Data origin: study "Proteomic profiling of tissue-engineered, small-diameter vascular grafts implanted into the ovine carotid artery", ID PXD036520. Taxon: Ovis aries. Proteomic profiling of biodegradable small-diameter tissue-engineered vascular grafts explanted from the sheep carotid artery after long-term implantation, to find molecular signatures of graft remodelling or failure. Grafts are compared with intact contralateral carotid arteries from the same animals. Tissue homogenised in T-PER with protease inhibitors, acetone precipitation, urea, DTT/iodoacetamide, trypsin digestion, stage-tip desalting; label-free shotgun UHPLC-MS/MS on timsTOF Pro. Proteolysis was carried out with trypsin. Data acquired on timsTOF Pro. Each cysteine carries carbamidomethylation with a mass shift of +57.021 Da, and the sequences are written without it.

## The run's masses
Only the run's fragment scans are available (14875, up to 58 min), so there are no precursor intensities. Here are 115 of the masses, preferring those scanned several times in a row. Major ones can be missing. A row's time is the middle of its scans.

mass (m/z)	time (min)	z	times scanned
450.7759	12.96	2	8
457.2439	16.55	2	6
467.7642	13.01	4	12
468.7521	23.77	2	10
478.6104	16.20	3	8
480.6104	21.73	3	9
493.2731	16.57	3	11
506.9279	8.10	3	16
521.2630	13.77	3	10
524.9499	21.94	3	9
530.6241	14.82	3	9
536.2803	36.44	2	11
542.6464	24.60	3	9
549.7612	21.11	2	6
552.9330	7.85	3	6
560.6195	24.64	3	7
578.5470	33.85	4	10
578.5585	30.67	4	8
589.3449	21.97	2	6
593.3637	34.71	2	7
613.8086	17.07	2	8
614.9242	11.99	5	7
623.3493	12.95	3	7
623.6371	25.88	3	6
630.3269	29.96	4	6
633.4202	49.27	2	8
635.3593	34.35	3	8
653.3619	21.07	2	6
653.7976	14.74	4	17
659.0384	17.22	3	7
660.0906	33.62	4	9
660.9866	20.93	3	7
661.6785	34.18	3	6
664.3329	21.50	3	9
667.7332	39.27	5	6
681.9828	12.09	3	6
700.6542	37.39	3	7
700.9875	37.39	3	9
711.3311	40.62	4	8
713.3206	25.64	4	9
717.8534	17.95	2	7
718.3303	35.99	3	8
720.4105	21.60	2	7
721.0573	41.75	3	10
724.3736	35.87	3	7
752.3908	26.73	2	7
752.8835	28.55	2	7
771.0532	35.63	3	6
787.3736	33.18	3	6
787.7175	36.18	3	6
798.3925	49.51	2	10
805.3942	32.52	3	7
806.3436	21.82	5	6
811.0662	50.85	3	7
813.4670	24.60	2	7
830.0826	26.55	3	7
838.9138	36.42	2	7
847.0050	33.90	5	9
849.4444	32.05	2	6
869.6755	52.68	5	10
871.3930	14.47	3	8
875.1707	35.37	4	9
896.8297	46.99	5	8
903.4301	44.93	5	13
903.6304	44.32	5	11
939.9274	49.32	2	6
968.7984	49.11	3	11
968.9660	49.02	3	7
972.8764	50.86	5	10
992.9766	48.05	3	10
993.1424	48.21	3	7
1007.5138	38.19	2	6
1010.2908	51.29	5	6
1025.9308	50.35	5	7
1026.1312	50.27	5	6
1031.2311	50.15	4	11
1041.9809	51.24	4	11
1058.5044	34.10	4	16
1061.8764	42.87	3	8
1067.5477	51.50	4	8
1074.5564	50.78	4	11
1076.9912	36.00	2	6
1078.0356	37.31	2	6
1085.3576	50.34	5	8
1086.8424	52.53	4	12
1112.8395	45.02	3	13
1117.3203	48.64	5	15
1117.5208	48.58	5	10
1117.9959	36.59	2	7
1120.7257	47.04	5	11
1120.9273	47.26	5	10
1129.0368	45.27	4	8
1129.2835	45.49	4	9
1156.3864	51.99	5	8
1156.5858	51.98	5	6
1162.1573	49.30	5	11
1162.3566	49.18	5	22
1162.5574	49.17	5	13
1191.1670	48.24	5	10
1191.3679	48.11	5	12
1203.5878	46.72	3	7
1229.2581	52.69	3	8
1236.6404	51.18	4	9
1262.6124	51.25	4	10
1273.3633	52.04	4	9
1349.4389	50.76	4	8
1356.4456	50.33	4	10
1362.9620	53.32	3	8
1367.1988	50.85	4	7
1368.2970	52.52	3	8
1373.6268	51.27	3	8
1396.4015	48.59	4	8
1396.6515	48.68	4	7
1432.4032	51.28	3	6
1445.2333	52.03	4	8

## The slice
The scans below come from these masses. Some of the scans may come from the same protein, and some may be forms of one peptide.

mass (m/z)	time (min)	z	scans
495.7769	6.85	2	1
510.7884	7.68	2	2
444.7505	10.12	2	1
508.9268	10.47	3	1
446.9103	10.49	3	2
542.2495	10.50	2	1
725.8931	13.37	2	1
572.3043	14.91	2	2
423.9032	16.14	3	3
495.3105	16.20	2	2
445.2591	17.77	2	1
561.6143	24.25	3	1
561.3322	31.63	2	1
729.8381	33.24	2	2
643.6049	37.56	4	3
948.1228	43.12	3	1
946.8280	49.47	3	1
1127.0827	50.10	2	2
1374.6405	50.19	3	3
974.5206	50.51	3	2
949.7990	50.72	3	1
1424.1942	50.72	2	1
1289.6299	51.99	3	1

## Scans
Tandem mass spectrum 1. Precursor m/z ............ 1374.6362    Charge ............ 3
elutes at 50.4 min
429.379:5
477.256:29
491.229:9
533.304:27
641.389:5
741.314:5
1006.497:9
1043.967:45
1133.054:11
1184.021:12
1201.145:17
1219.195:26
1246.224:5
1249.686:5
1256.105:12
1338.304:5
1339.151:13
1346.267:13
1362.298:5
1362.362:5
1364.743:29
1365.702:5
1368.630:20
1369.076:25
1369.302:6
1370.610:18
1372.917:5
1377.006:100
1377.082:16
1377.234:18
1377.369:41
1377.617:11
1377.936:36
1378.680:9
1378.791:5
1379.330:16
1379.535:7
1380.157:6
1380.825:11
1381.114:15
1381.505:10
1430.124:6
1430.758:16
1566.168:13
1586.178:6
Marked peaks: no assignments
Suggested sequence: no confident match

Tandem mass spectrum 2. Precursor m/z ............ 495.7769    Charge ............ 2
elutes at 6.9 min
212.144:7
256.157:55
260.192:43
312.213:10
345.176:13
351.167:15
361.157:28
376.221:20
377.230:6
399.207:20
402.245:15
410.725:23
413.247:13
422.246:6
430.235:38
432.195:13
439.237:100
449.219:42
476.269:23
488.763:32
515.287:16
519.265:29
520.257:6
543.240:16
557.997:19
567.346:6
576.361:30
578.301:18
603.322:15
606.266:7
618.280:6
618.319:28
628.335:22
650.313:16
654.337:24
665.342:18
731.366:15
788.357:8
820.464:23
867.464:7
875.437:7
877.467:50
Marked peaks:
- y8++, 439.237
- y8+, 877.467
- y2+, 260.192
- y8-H2O++, 430.235
- y7++, 410.725
- y4+, 476.269
- b5+, 515.287
- b7+, 731.366
- internal-DTK, 345.176
Suggested sequence: IGDTKSEIK
Confidence: good, 85%
Not ruled out: something unlisted, speculative, 15%

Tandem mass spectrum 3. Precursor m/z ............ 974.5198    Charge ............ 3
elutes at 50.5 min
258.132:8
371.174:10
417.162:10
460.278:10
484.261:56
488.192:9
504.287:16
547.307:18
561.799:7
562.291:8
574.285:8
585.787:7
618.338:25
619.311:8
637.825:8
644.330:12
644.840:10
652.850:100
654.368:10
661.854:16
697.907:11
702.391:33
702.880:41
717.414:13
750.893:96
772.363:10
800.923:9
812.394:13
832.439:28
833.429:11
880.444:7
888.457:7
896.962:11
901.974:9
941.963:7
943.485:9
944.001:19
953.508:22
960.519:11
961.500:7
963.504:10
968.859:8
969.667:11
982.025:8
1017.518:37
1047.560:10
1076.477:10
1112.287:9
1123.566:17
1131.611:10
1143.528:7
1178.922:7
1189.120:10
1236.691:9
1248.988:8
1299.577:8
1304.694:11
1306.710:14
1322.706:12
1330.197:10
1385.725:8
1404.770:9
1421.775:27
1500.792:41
Marked peaks:
- b12-H2O++, 652.850
- y14++, 750.893
- internal-PCIL, 484.261
- y14+, 1500.792
- b13-NH3++, 702.880
- y10+, 1017.518
- b13-H2O++, 702.391
- y8+, 832.439
- b13+, 1421.775
- b11++, 618.338
- b17-H2O++, 944.001
- y5+, 547.307
- b5+, 504.287
- b12++, 661.854
- y7+, 717.414
- b12+, 1322.706
- b12-H2O+, 1304.694
- y4+, 460.278
- internal-PCI, 371.174
- y9-NH3+, 943.485
- y13-H2O+, 1385.725
- p-NH3+++, 968.859
- b10++, 561.799
Suggested sequence: GLYGIKEDVFLSVPCILGQN[Deamidated]GISDVVK
Confidence: good, 90%
Not ruled out: none

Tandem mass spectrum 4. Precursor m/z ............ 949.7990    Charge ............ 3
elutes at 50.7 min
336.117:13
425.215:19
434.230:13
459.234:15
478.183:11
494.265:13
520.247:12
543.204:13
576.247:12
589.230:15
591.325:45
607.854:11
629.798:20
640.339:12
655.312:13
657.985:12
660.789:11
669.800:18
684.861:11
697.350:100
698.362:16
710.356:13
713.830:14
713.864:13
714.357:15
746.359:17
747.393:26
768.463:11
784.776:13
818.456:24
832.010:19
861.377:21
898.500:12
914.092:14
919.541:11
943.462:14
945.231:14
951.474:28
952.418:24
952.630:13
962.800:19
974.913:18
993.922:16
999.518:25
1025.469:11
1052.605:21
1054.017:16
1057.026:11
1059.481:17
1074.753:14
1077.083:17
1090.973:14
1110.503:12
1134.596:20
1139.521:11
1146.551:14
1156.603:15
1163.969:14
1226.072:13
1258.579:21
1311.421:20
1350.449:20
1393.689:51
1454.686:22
Marked peaks:
- y11++, 697.350
- y11+, 1393.689
- y5+, 591.325
- y7+, 818.456
- b13+, 1454.686
- b11+, 1258.579
- internal-NNPV, 425.215
- internal-YN[Deamidated]G, 336.117
- y4+, 494.265
- internal-PYWE, 576.247
Suggested sequence: AYYN[Deamidated]GISLFNNPVPYWEVQPATFR
Confidence: tentative, 45%
Not ruled out: AYYNGISLFN[Deamidated]NPVPYWEVQPATFR, speculative, 5%; AYYNGISLFNN[Deamidated]PVPYWEVQPATFR, speculative, 5%; something unlisted, tentative, 45%

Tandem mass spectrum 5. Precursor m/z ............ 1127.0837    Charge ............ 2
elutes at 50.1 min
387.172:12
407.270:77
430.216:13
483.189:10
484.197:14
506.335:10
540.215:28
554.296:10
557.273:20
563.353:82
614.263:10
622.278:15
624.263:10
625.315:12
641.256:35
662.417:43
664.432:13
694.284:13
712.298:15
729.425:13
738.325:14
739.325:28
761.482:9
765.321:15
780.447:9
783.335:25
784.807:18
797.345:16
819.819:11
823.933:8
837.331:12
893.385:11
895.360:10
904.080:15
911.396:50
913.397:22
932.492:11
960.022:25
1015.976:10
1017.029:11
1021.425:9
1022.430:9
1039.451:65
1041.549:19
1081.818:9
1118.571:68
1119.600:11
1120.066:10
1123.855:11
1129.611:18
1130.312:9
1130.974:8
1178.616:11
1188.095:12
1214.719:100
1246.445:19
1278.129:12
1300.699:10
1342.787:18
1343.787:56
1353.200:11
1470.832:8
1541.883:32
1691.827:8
Marked peaks:
- y12+, 1214.719
- y5+, 563.353
- y3+, 407.270
- p-NH3++, 1118.571
- b10+, 1039.451
- b9+, 911.396
- y6+, 662.417
- b6+, 641.256
- y15+, 1541.883
- b5+, 540.215
- b8+, 783.335
- y13+, 1342.787
- b8-H2O+, 765.321
- b7+, 712.298
- b7-H2O+, 694.284
- b9-H2O+, 893.385
- y20++, 1017.029
- y4+, 506.335
- b4+, 483.189
- b10-NH3+, 1022.430
- y7+, 761.482
- b10-H2O+, 1021.425
- y14+, 1470.832
Suggested sequence: YGDFGTAAQQPDGLAVVGVFLK
Confidence: firm, 99%
Not ruled out: none

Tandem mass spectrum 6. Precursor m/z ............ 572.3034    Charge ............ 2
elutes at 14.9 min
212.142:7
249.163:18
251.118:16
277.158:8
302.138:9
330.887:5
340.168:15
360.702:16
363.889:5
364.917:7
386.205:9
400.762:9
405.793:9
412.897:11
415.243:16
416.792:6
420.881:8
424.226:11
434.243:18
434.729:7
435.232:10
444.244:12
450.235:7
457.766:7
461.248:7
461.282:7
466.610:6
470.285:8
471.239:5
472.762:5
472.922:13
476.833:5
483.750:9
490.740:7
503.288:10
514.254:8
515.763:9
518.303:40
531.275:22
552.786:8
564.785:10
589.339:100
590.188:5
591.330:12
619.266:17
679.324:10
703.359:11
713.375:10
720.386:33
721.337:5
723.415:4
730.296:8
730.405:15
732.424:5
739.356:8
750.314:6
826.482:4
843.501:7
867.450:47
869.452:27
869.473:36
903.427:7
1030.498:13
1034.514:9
Marked peaks:
- y6+, 589.339
- y8+, 867.450
- y5+, 518.303
- y7+, 720.386
- a2+, 249.163
- y9+, 1030.498
- b3+, 424.226
- y7-NH3+, 703.359
- y9++, 515.763
- b2+, 277.158
- y4+, 461.282
- b9-NH3++, 490.740
Suggested sequence: IYFMAGASRK
Confidence: firm, 99%
Not ruled out: none

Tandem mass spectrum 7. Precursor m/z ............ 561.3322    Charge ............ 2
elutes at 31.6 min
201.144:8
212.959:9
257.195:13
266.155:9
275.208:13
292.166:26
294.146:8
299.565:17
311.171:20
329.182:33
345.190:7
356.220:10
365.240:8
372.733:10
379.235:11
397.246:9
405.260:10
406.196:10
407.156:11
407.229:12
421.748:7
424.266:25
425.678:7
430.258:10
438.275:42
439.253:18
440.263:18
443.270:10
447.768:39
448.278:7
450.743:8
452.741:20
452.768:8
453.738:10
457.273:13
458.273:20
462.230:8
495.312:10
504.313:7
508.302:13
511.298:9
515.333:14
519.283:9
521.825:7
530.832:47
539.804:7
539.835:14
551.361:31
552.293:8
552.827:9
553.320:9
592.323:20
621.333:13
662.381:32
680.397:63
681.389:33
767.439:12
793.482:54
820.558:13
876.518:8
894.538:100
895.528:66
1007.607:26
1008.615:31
Marked peaks:
- y7+, 894.538
- y5+, 680.397
- y6+, 793.482
- y3+, 438.275
- y7++, 447.768
- b3+, 329.182
- y5-H2O+, 662.381
- y8+ iso1, 1008.615
- y4+, 551.361
- internal-YK, 292.166
- y8+, 1007.607
- b3-H2O+, 311.171
- y7-NH3++, 439.253
- y2+, 275.208
- y8-H2O++, 495.312
- internal-LEI, 356.220
- internal-EIY, 406.196
- y6++, 397.246
- internal-LEIY, 519.283
- p-NH3++, 552.827
- y7-H2O+, 876.518
- y8++, 504.313
Suggested sequence: [Carbamyl]-ALTLEIYKK
Confidence: good, 90%
Not ruled out: none

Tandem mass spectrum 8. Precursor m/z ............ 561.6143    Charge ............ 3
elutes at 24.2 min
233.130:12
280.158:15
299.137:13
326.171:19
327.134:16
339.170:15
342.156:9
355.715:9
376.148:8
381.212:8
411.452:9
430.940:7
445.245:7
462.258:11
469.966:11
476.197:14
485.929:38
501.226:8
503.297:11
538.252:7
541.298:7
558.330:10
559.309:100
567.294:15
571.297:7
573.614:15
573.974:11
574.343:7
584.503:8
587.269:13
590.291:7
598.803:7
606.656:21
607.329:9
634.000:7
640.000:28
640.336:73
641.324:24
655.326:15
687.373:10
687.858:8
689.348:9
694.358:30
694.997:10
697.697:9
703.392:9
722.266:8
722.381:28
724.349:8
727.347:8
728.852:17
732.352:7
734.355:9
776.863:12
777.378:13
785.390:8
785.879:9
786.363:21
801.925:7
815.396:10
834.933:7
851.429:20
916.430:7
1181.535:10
Marked peaks:
- y5+, 559.309
- y6+, 722.381
- y7+, 851.429
- internal-PDL, 326.171
- y5++, 280.158
- y13-NH3++, 776.863
- b4+, 503.297
- y4+, 462.258
- b7-NH3+, 815.396
- b6+, 703.392
- y13++, 785.390
- y5-H2O+, 541.298
- b5+, 574.343
Suggested sequence: LNFKAEEEYPDLSK
Confidence: firm, 99%
Not ruled out: none

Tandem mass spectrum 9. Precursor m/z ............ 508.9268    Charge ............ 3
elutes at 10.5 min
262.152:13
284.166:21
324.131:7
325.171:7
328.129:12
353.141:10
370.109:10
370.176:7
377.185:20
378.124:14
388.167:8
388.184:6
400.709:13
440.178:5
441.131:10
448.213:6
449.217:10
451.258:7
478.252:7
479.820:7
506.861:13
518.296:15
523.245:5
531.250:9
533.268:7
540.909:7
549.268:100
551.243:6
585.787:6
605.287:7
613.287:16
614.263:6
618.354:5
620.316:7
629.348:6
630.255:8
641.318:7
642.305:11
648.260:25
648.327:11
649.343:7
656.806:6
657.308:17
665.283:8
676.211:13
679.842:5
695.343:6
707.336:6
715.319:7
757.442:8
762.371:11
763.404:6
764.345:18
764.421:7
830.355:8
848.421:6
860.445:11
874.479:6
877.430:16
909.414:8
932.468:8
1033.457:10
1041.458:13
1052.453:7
Marked peaks:
- y5+, 549.268
- y3+, 377.185
- b8+, 877.430
- y11++, 613.287
- y2+, 262.152
- y7+, 762.371
- y6+, 648.327
- y5-H2O+, 531.250
- y4+, 448.213
- y12++, 656.806
- b7+, 763.404
Suggested sequence: IVSGKDYNVTAN[Deamidated]SR
Confidence: firm, 98%
Not ruled out: none

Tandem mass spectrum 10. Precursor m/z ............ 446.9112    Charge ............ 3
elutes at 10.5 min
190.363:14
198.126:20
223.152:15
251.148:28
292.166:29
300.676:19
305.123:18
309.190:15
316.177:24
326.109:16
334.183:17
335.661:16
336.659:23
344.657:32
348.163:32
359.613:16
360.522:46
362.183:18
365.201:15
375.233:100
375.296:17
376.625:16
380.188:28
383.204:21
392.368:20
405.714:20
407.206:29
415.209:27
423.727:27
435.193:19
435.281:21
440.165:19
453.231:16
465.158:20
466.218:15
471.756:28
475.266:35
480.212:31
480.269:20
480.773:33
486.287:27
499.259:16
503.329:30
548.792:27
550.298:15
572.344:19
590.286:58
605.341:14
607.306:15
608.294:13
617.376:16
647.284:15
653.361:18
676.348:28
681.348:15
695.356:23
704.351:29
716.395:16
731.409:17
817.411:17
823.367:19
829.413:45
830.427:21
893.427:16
Marked peaks:
- y3+, 375.233
- b5-H2O+, 590.286
- y7-NH3+, 829.413
- b4-H2O+, 475.266
- y4+, 503.329
- b3+, 380.188
- y8-NH3++, 471.756
- y7-NH3++, 415.209
- y7++, 423.727
- y9++, 548.792
- y8++, 480.269
- y5-NH3++, 300.676
- b3-H2O+, 362.183
- y6+, 731.409
- y5+, 617.376
- y5++, 309.190
- y10++, 605.341
- b5+, 608.294
Suggested sequence: ELHLDNNKLSR
Confidence: firm, 99%
Not ruled out: none

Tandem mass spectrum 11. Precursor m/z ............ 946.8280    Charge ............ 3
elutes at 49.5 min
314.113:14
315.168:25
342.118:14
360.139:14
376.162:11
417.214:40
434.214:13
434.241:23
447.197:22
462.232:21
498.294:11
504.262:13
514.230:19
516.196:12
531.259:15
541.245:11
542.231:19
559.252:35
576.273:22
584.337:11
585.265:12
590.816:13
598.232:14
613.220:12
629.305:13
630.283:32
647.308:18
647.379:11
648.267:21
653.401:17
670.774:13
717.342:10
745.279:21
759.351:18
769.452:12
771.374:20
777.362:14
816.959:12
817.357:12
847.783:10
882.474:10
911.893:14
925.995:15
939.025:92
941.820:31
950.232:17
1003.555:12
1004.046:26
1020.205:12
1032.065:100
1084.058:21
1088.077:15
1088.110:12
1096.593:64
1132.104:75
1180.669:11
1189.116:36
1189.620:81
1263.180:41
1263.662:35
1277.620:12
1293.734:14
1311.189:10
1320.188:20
Marked peaks:
- y18++, 1032.065
- y16++, 939.025
- y21++ iso1, 1189.620
- y20++, 1132.104
- y19++, 1096.593
- y21++, 1189.116
- b5-NH3+, 559.252
- b6-NH3+, 630.283
- b3+, 315.168
- a4+, 434.241
- internal-NFNA, 447.197
- b5+, 576.273
- b4+, 462.232
- b6+, 647.308
- y6+, 653.401
- y19-NH3++, 1088.077
- y11+, 1293.734
- b6-H2O+, 629.305
- y17++, 1003.555
- y13++, 769.452
- y11++, 647.379
- internal-NFN, 376.162
- y8++, 498.294
- y10+, 1180.669
Suggested sequence: SLNFNAEGEPELLMLANWRPAQPLK
Confidence: firm, 99%
Not ruled out: none

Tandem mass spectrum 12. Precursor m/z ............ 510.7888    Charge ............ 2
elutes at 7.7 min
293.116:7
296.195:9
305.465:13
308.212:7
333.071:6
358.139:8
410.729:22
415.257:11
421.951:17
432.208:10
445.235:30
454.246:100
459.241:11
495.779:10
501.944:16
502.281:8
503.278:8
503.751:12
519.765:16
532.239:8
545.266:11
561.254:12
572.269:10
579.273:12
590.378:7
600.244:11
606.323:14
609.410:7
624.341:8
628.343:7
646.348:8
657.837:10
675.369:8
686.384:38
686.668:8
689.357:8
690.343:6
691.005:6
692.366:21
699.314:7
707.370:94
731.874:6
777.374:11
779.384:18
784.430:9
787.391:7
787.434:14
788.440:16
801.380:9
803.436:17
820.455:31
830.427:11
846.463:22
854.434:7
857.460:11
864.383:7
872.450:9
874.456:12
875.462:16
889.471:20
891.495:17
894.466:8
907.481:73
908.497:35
Marked peaks:
- y8++, 454.246
- y6+, 707.370
- y8+, 907.481
- b6+, 686.384
- y7+, 820.455
- y8-H2O++, 445.235
- y7++, 410.729
- y8-H2O+, 889.471
- y7-NH3+, 803.436
- y5+, 606.323
- b7+, 787.434
- b8+, 874.456
- b4+, 415.257
- y4-H2O+, 432.208
- b3-H2O+, 296.195
- y6-H2O+, 689.357
- p-NH3++, 502.281
- y6-NH3+, 690.343
Suggested sequence: LSITRDTSK
Confidence: tentative, 50%
Not ruled out: ISITRDTSK, tentative, 50%

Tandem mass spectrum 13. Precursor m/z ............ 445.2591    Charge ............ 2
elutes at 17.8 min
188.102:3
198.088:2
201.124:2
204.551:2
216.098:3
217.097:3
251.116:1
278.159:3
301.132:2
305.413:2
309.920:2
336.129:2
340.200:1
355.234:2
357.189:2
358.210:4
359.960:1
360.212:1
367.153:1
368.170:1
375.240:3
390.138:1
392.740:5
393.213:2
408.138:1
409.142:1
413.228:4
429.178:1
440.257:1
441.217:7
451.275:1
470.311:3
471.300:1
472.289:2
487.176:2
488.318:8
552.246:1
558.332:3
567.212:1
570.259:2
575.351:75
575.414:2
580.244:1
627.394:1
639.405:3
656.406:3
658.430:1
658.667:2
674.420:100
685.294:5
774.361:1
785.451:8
Marked peaks:
- y6+, 674.420
- y5+, 575.351
- y7-NH3+, 785.451
- y4+, 488.318
- y7-H2O++, 392.740
- y3-NH3+, 358.210
- y3+, 375.240
- b2+, 216.098
- y6-H2O+, 656.406
- y5-NH3+, 558.332
- y4-H2O+, 470.311
- a2+, 188.102
- internal-SL, 201.124
- b2-H2O+, 198.088
- y4-NH3+, 471.300
Suggested sequence: SQVSLSLR
Confidence: firm, 98%
Not ruled out: none

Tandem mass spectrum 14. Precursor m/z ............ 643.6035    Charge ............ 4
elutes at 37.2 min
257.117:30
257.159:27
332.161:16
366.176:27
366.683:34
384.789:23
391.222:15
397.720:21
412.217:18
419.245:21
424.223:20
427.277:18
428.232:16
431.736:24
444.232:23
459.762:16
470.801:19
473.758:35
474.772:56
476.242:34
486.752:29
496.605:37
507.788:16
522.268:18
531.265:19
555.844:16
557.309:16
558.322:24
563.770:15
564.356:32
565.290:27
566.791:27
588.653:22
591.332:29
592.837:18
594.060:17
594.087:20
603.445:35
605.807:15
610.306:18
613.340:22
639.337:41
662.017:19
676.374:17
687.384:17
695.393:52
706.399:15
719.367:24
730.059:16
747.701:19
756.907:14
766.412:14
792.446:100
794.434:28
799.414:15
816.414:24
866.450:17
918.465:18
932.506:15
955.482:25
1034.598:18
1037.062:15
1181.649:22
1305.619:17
Marked peaks:
- y6+, 792.446
- y5+, 695.393
- b12++, 639.337
- b9++, 473.758
- y4+, 564.356
- y10++, 591.332
- y10+, 1181.649
- y9+, 1034.598
- internal-GKEP, 412.217
- y19+++, 730.059
- y13++, 756.907
Suggested sequence: VVQGKEPAHLMSLFGGKPMIIYR
Confidence: good, 90%
Not ruled out: none

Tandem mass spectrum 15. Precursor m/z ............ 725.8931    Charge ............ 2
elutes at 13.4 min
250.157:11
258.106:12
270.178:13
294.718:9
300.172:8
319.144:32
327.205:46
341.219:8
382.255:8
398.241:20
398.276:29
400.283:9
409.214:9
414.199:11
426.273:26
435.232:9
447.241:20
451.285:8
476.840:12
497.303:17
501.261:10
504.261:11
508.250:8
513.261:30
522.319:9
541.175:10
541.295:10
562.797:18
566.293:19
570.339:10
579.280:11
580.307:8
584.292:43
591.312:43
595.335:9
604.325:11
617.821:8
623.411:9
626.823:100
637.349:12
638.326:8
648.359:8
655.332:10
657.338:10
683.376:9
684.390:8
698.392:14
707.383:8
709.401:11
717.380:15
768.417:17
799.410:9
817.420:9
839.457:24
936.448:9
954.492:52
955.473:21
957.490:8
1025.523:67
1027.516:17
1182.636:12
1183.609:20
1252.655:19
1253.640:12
Marked peaks:
- y12++, 626.823
- y9+, 1025.523
- y8+, 954.492
- b4+, 327.205
- y11++, 591.312
- y2+, 319.144
- y9++, 513.261
- a5+, 398.276
- b5+, 426.273
- y12+, 1252.655
- y10++, 562.797
- b6+, 497.303
- p-NH3++, 717.380
- b3+, 270.178
- y9-H2O++, 504.261
- y12-H2O++, 617.821
- b13++, 648.359
Suggested sequence: VVAGVASALAHRYH
Confidence: good, 90%
Not ruled out: none

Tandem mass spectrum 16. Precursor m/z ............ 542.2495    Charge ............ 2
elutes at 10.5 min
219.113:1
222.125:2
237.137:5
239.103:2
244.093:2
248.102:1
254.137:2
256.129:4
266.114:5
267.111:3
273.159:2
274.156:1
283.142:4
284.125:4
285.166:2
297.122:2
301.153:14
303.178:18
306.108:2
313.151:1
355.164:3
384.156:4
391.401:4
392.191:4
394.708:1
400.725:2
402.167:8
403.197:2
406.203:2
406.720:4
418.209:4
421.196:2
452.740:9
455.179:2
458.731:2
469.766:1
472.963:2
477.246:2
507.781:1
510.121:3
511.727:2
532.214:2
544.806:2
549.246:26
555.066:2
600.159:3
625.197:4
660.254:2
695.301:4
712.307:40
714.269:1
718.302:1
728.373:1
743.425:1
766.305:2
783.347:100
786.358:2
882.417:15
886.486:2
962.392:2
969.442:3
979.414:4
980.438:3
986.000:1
Marked peaks:
- y6+, 783.347
- y7+, 882.417
- b4+, 301.153
- b4-H2O+, 283.142
- y8+, 969.442
Suggested sequence: GGSVEYTNEK
Confidence: good, 85%
Not ruled out: something unlisted, speculative, 15%

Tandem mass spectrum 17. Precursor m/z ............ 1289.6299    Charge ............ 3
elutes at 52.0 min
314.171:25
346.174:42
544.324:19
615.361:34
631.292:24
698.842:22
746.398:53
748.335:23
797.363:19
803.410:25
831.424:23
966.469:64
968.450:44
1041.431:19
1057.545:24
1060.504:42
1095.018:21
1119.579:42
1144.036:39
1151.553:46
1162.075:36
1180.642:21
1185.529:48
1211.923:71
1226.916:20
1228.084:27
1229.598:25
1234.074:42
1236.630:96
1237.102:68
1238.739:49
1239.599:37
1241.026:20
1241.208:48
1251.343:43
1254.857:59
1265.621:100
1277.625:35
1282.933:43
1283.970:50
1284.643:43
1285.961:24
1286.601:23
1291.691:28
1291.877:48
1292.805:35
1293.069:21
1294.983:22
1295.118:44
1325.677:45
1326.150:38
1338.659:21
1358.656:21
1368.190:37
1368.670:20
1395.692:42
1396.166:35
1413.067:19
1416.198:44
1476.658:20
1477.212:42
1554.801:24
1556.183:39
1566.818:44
Marked peaks:
- y7+, 746.398
- p-NH3+++, 1283.970
- b20++, 1151.553
- y14+, 1395.692
- b27++, 1477.212
- y6+, 615.361
- y17-NH3++, 831.424
- b19++, 1095.018
- y13+, 1338.659
- b25-NH3++, 1358.656
- y5+, 544.324
Suggested sequence: KMWGWLWTEAGAQSELENALGIGGFGYPAMAAINAR
Confidence: tentative, 60%
Not ruled out: something unlisted, tentative, 40%

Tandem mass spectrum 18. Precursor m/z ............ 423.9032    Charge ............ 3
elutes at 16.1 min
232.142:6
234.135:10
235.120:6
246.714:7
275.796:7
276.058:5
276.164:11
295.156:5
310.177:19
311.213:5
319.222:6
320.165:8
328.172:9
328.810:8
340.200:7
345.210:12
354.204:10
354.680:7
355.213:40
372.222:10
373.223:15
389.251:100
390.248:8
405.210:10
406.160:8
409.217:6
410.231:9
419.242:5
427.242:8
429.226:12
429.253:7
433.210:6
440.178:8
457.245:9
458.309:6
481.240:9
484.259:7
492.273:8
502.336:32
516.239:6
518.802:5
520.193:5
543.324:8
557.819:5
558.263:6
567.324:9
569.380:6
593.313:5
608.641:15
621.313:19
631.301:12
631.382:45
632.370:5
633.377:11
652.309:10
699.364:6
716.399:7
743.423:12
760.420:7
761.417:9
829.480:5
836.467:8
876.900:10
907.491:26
Marked peaks:
- y3+, 389.251
- y5+, 631.382
- y4+, 502.336
- y7+, 907.491
- b5-H2O+, 621.313
- internal-PKF, 373.223
- y2+, 276.164
- y3-NH3+, 372.222
- b4-H2O+, 492.273
- b5++, 320.165
- internal-FEE, 406.160
- y6+, 760.420
- b2+, 235.120
- y9-H2O++, 557.819
Suggested sequence: HPKFEEILTR
Confidence: firm, 99%
Not ruled out: none

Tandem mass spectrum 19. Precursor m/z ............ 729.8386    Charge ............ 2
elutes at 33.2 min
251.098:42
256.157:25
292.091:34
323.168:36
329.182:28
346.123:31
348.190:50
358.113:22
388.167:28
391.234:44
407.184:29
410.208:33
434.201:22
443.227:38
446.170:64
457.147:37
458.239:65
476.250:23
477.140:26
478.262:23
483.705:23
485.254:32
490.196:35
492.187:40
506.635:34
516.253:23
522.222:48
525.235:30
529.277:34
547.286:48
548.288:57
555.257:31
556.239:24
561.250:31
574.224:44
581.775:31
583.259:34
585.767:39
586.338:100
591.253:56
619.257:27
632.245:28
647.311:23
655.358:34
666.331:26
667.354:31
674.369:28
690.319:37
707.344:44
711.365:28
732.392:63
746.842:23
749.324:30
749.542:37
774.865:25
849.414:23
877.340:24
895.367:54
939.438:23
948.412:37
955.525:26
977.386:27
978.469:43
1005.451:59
Marked peaks:
- b4-H2O+, 458.239
- y4-NH3+, 446.170
- y5+, 591.253
- y8-NH3+, 895.367
- b3+, 348.190
- b5+, 547.286
- y5-NH3+, 574.224
- b9-H2O+, 978.469
- b5-H2O+, 529.277
- y7+, 749.324
- y3-H2O+, 388.167
- b4+, 476.250
Suggested sequence: SFLQAYGTQGCQV
Confidence: good, 90%
Not ruled out: none

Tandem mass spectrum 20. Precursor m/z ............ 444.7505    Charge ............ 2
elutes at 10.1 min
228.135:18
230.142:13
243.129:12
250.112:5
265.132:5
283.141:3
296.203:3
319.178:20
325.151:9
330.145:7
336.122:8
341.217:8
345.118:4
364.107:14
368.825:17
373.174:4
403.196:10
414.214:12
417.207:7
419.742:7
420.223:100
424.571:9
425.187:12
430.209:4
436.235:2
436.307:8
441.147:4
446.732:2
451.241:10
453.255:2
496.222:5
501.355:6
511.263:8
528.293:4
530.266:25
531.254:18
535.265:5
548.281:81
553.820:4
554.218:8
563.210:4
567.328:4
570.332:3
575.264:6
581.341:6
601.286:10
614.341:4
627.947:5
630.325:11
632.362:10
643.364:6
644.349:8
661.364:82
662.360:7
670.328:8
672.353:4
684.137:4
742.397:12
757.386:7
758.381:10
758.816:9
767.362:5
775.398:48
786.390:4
Marked peaks:
- y4+, 420.223
- y6+, 661.364
- y5+, 548.281
- y7+, 775.398
- y5-H2O+, 530.266
- y3+, 319.178
- y5-NH3+, 531.254
- b2+, 228.135
- y4-NH3+, 403.196
- y7-NH3+, 758.381
- y6-NH3+, 644.349
- b3+, 341.217
- y7-H2O+, 757.386
- y6-H2O+, 643.364
- b5+, 570.332
- p-NH3++, 436.235
Suggested sequence: LNLQTGSR
Confidence: firm, 99%
Not ruled out: none

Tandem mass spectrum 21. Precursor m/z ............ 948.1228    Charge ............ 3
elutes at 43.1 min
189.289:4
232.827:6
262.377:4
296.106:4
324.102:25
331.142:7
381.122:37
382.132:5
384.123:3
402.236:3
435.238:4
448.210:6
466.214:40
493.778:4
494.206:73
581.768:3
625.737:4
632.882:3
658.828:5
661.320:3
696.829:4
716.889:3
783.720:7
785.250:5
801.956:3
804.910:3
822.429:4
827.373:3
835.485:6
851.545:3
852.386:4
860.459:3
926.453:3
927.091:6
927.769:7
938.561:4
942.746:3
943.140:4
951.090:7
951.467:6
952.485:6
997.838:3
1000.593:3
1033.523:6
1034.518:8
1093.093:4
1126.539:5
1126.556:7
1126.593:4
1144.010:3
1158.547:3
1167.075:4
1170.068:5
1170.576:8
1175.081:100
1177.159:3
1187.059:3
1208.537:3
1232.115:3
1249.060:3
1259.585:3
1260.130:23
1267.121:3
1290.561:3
Marked peaks:
- y21++, 1175.081
- b4+, 494.206
- a4+, 466.214
- b3+, 381.122
- b2+, 324.102
- y23++, 1260.130
- y20++, 1126.556
- internal-CGI, 331.142
- y18++, 1033.523
- a2+, 296.106
- b14++, 827.373
- y4+, 402.236
Suggested sequence: YCGIPGEYWLGNDKISQLTNMGPTK
Confidence: good, 90%
Not ruled out: none

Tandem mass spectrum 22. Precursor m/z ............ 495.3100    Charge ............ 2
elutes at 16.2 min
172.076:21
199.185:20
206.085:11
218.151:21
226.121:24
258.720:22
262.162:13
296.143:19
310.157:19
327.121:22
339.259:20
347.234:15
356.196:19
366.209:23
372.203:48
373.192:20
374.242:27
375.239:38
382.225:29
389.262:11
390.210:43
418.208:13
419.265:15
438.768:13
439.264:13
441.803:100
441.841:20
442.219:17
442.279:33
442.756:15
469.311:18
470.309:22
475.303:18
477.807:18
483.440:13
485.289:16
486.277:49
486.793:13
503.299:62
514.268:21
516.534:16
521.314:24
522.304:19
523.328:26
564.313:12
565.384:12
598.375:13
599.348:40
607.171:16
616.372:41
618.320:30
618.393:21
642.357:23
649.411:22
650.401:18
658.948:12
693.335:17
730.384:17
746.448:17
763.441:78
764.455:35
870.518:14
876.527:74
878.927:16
Marked peaks:
- y6+, 763.441
- y7+, 876.527
- y4-H2O+, 503.299
- internal-NKF, 390.210
- b5+, 616.372
- b5-NH3+, 599.348
- y6++, 382.225
- y3+, 374.242
- y4+, 521.314
- y5+, 649.411
- b4+, 469.311
- b5-H2O+, 598.375
- p-NH3++, 486.793
- y7++, 438.768
Suggested sequence: LLNKFLNK
Confidence: firm, 98%
Not ruled out: none

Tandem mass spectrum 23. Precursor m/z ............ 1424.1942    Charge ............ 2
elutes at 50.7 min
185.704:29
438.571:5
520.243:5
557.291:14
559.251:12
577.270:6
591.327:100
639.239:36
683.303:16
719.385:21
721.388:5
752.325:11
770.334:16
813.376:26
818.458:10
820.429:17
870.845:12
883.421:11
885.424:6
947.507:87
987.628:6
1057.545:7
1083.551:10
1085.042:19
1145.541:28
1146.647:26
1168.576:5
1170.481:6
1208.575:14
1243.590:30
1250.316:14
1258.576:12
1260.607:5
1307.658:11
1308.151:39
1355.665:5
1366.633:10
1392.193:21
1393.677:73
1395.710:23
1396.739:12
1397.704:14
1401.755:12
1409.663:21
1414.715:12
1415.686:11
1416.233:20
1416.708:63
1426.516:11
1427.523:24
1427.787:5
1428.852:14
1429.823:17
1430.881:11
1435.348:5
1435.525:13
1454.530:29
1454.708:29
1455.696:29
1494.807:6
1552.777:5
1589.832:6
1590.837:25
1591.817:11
Marked peaks:
- y5+, 591.327
- y8+, 947.507
- y11+, 1393.677
- b13+, 1454.708
- y6+, 719.385
- b7+, 770.334
- b6+, 683.303
- b11+, 1258.576
- b7-H2O+, 752.325
- b8+, 883.421
- p-NH3++, 1415.686
- y7+, 818.458
- y13+, 1589.832
Suggested sequence: AYYN[Deamidated]GISLFNNPVPYWEVQPATFR
Confidence: fair, 80%
Not ruled out: something unlisted, speculative, 20%

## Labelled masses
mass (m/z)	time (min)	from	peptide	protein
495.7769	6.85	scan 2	IGDTKSEIK	HNMT
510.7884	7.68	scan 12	LSITRDTSK (I or L uncertain)	Ig-like domain-containing protein (A0A835ZYS5)
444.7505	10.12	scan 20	LNLQTGSR	C4a anaphylatoxin (A0A836CVH6)
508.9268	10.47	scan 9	IVSGKDYNVTAN[Deamidated]SR	LDHA
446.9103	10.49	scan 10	ELHLDNNKLSR	BGN
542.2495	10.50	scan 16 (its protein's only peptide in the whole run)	GGSVEYTNEK	PIEZO1 (rests on one peptide)
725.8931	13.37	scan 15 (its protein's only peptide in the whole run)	VVAGVASALAHRYH	HBBC (or a close relative) (rests on one peptide)
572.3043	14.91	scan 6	IYFMAGASRK	Endoplasmin (A0A6P3TF14)
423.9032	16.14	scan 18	HPKFEEILTR	CKM
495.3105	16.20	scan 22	LLNKFLNK	Cytoplasmic aconitate hydratase (A0A836AM81)
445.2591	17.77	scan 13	SQVSLSLR	a variant or close relative of Ig-like domain-containing protein (A0A835ZYS5)
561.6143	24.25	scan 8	LNFKAEEEYPDLSK	CKM
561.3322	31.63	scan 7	[Carbamyl]-ALTLEIYKK	CKM
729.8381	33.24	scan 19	SFLQAYGTQGCQV	C4a anaphylatoxin (A0A836CVH6)
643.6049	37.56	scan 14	VVQGKEPAHLMSLFGGKPMIIYR	GSN of Bos taurus, a contaminant
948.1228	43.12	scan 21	YCGIPGEYWLGNDKISQLTNMGPTK	Fibrinogen beta chain (A0A836CUX2)
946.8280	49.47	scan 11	SLNFNAEGEPELLMLANWRPAQPLK	CA2
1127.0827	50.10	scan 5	YGDFGTAAQQPDGLAVVGVFLK	CA2
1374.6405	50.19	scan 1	unknown	-
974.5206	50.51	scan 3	GLYGIKEDVFLSVPCILGQN[Deamidated]GISDVVK	LDHA
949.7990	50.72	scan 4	AYYN[Deamidated]GISLFNNPVPYWEVQPATFR (only a guess)	BGN, if the peptide is right
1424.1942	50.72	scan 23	AYYN[Deamidated]GISLFNNPVPYWEVQPATFR (uncertain)	BGN, if the peptide is right
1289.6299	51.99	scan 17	KMWGWLWTEAGAQSELENALGIGGFGYPAMAAINAR (uncertain)	PDIA6, if the peptide is right

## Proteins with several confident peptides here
- Scans 3 and 9: 2 peptides of Lactate dehydrogenase A (LDHA, A0AC11ENG0). These scans cover residues 168-181 and 370-396 of its 423 residues.
- Scans 5 and 11: 2 peptides of Carbonic anhydrase 2 (CA2, P00922). These scans cover residues 127-148 and 227-251 of its 260 residues.
- Scans 7, 8 and 18: 3 peptides of Creatine kinase, M-type (CKM, A0AC11B360). These scans cover residues 12-25, 33-41 and 305-314 of its 381 residues.
- Scans 12 and 13: 2 peptides of Ig-like domain-containing protein (JEQ12_008129, A0A835ZYS5) or of its close relatives.
- Scans 19 and 20: 2 peptides of C4a anaphylatoxin (JEQ12_010475, A0A836CVH6). These scans cover residues 588-595 and 1730-1742 of its 1742 residues.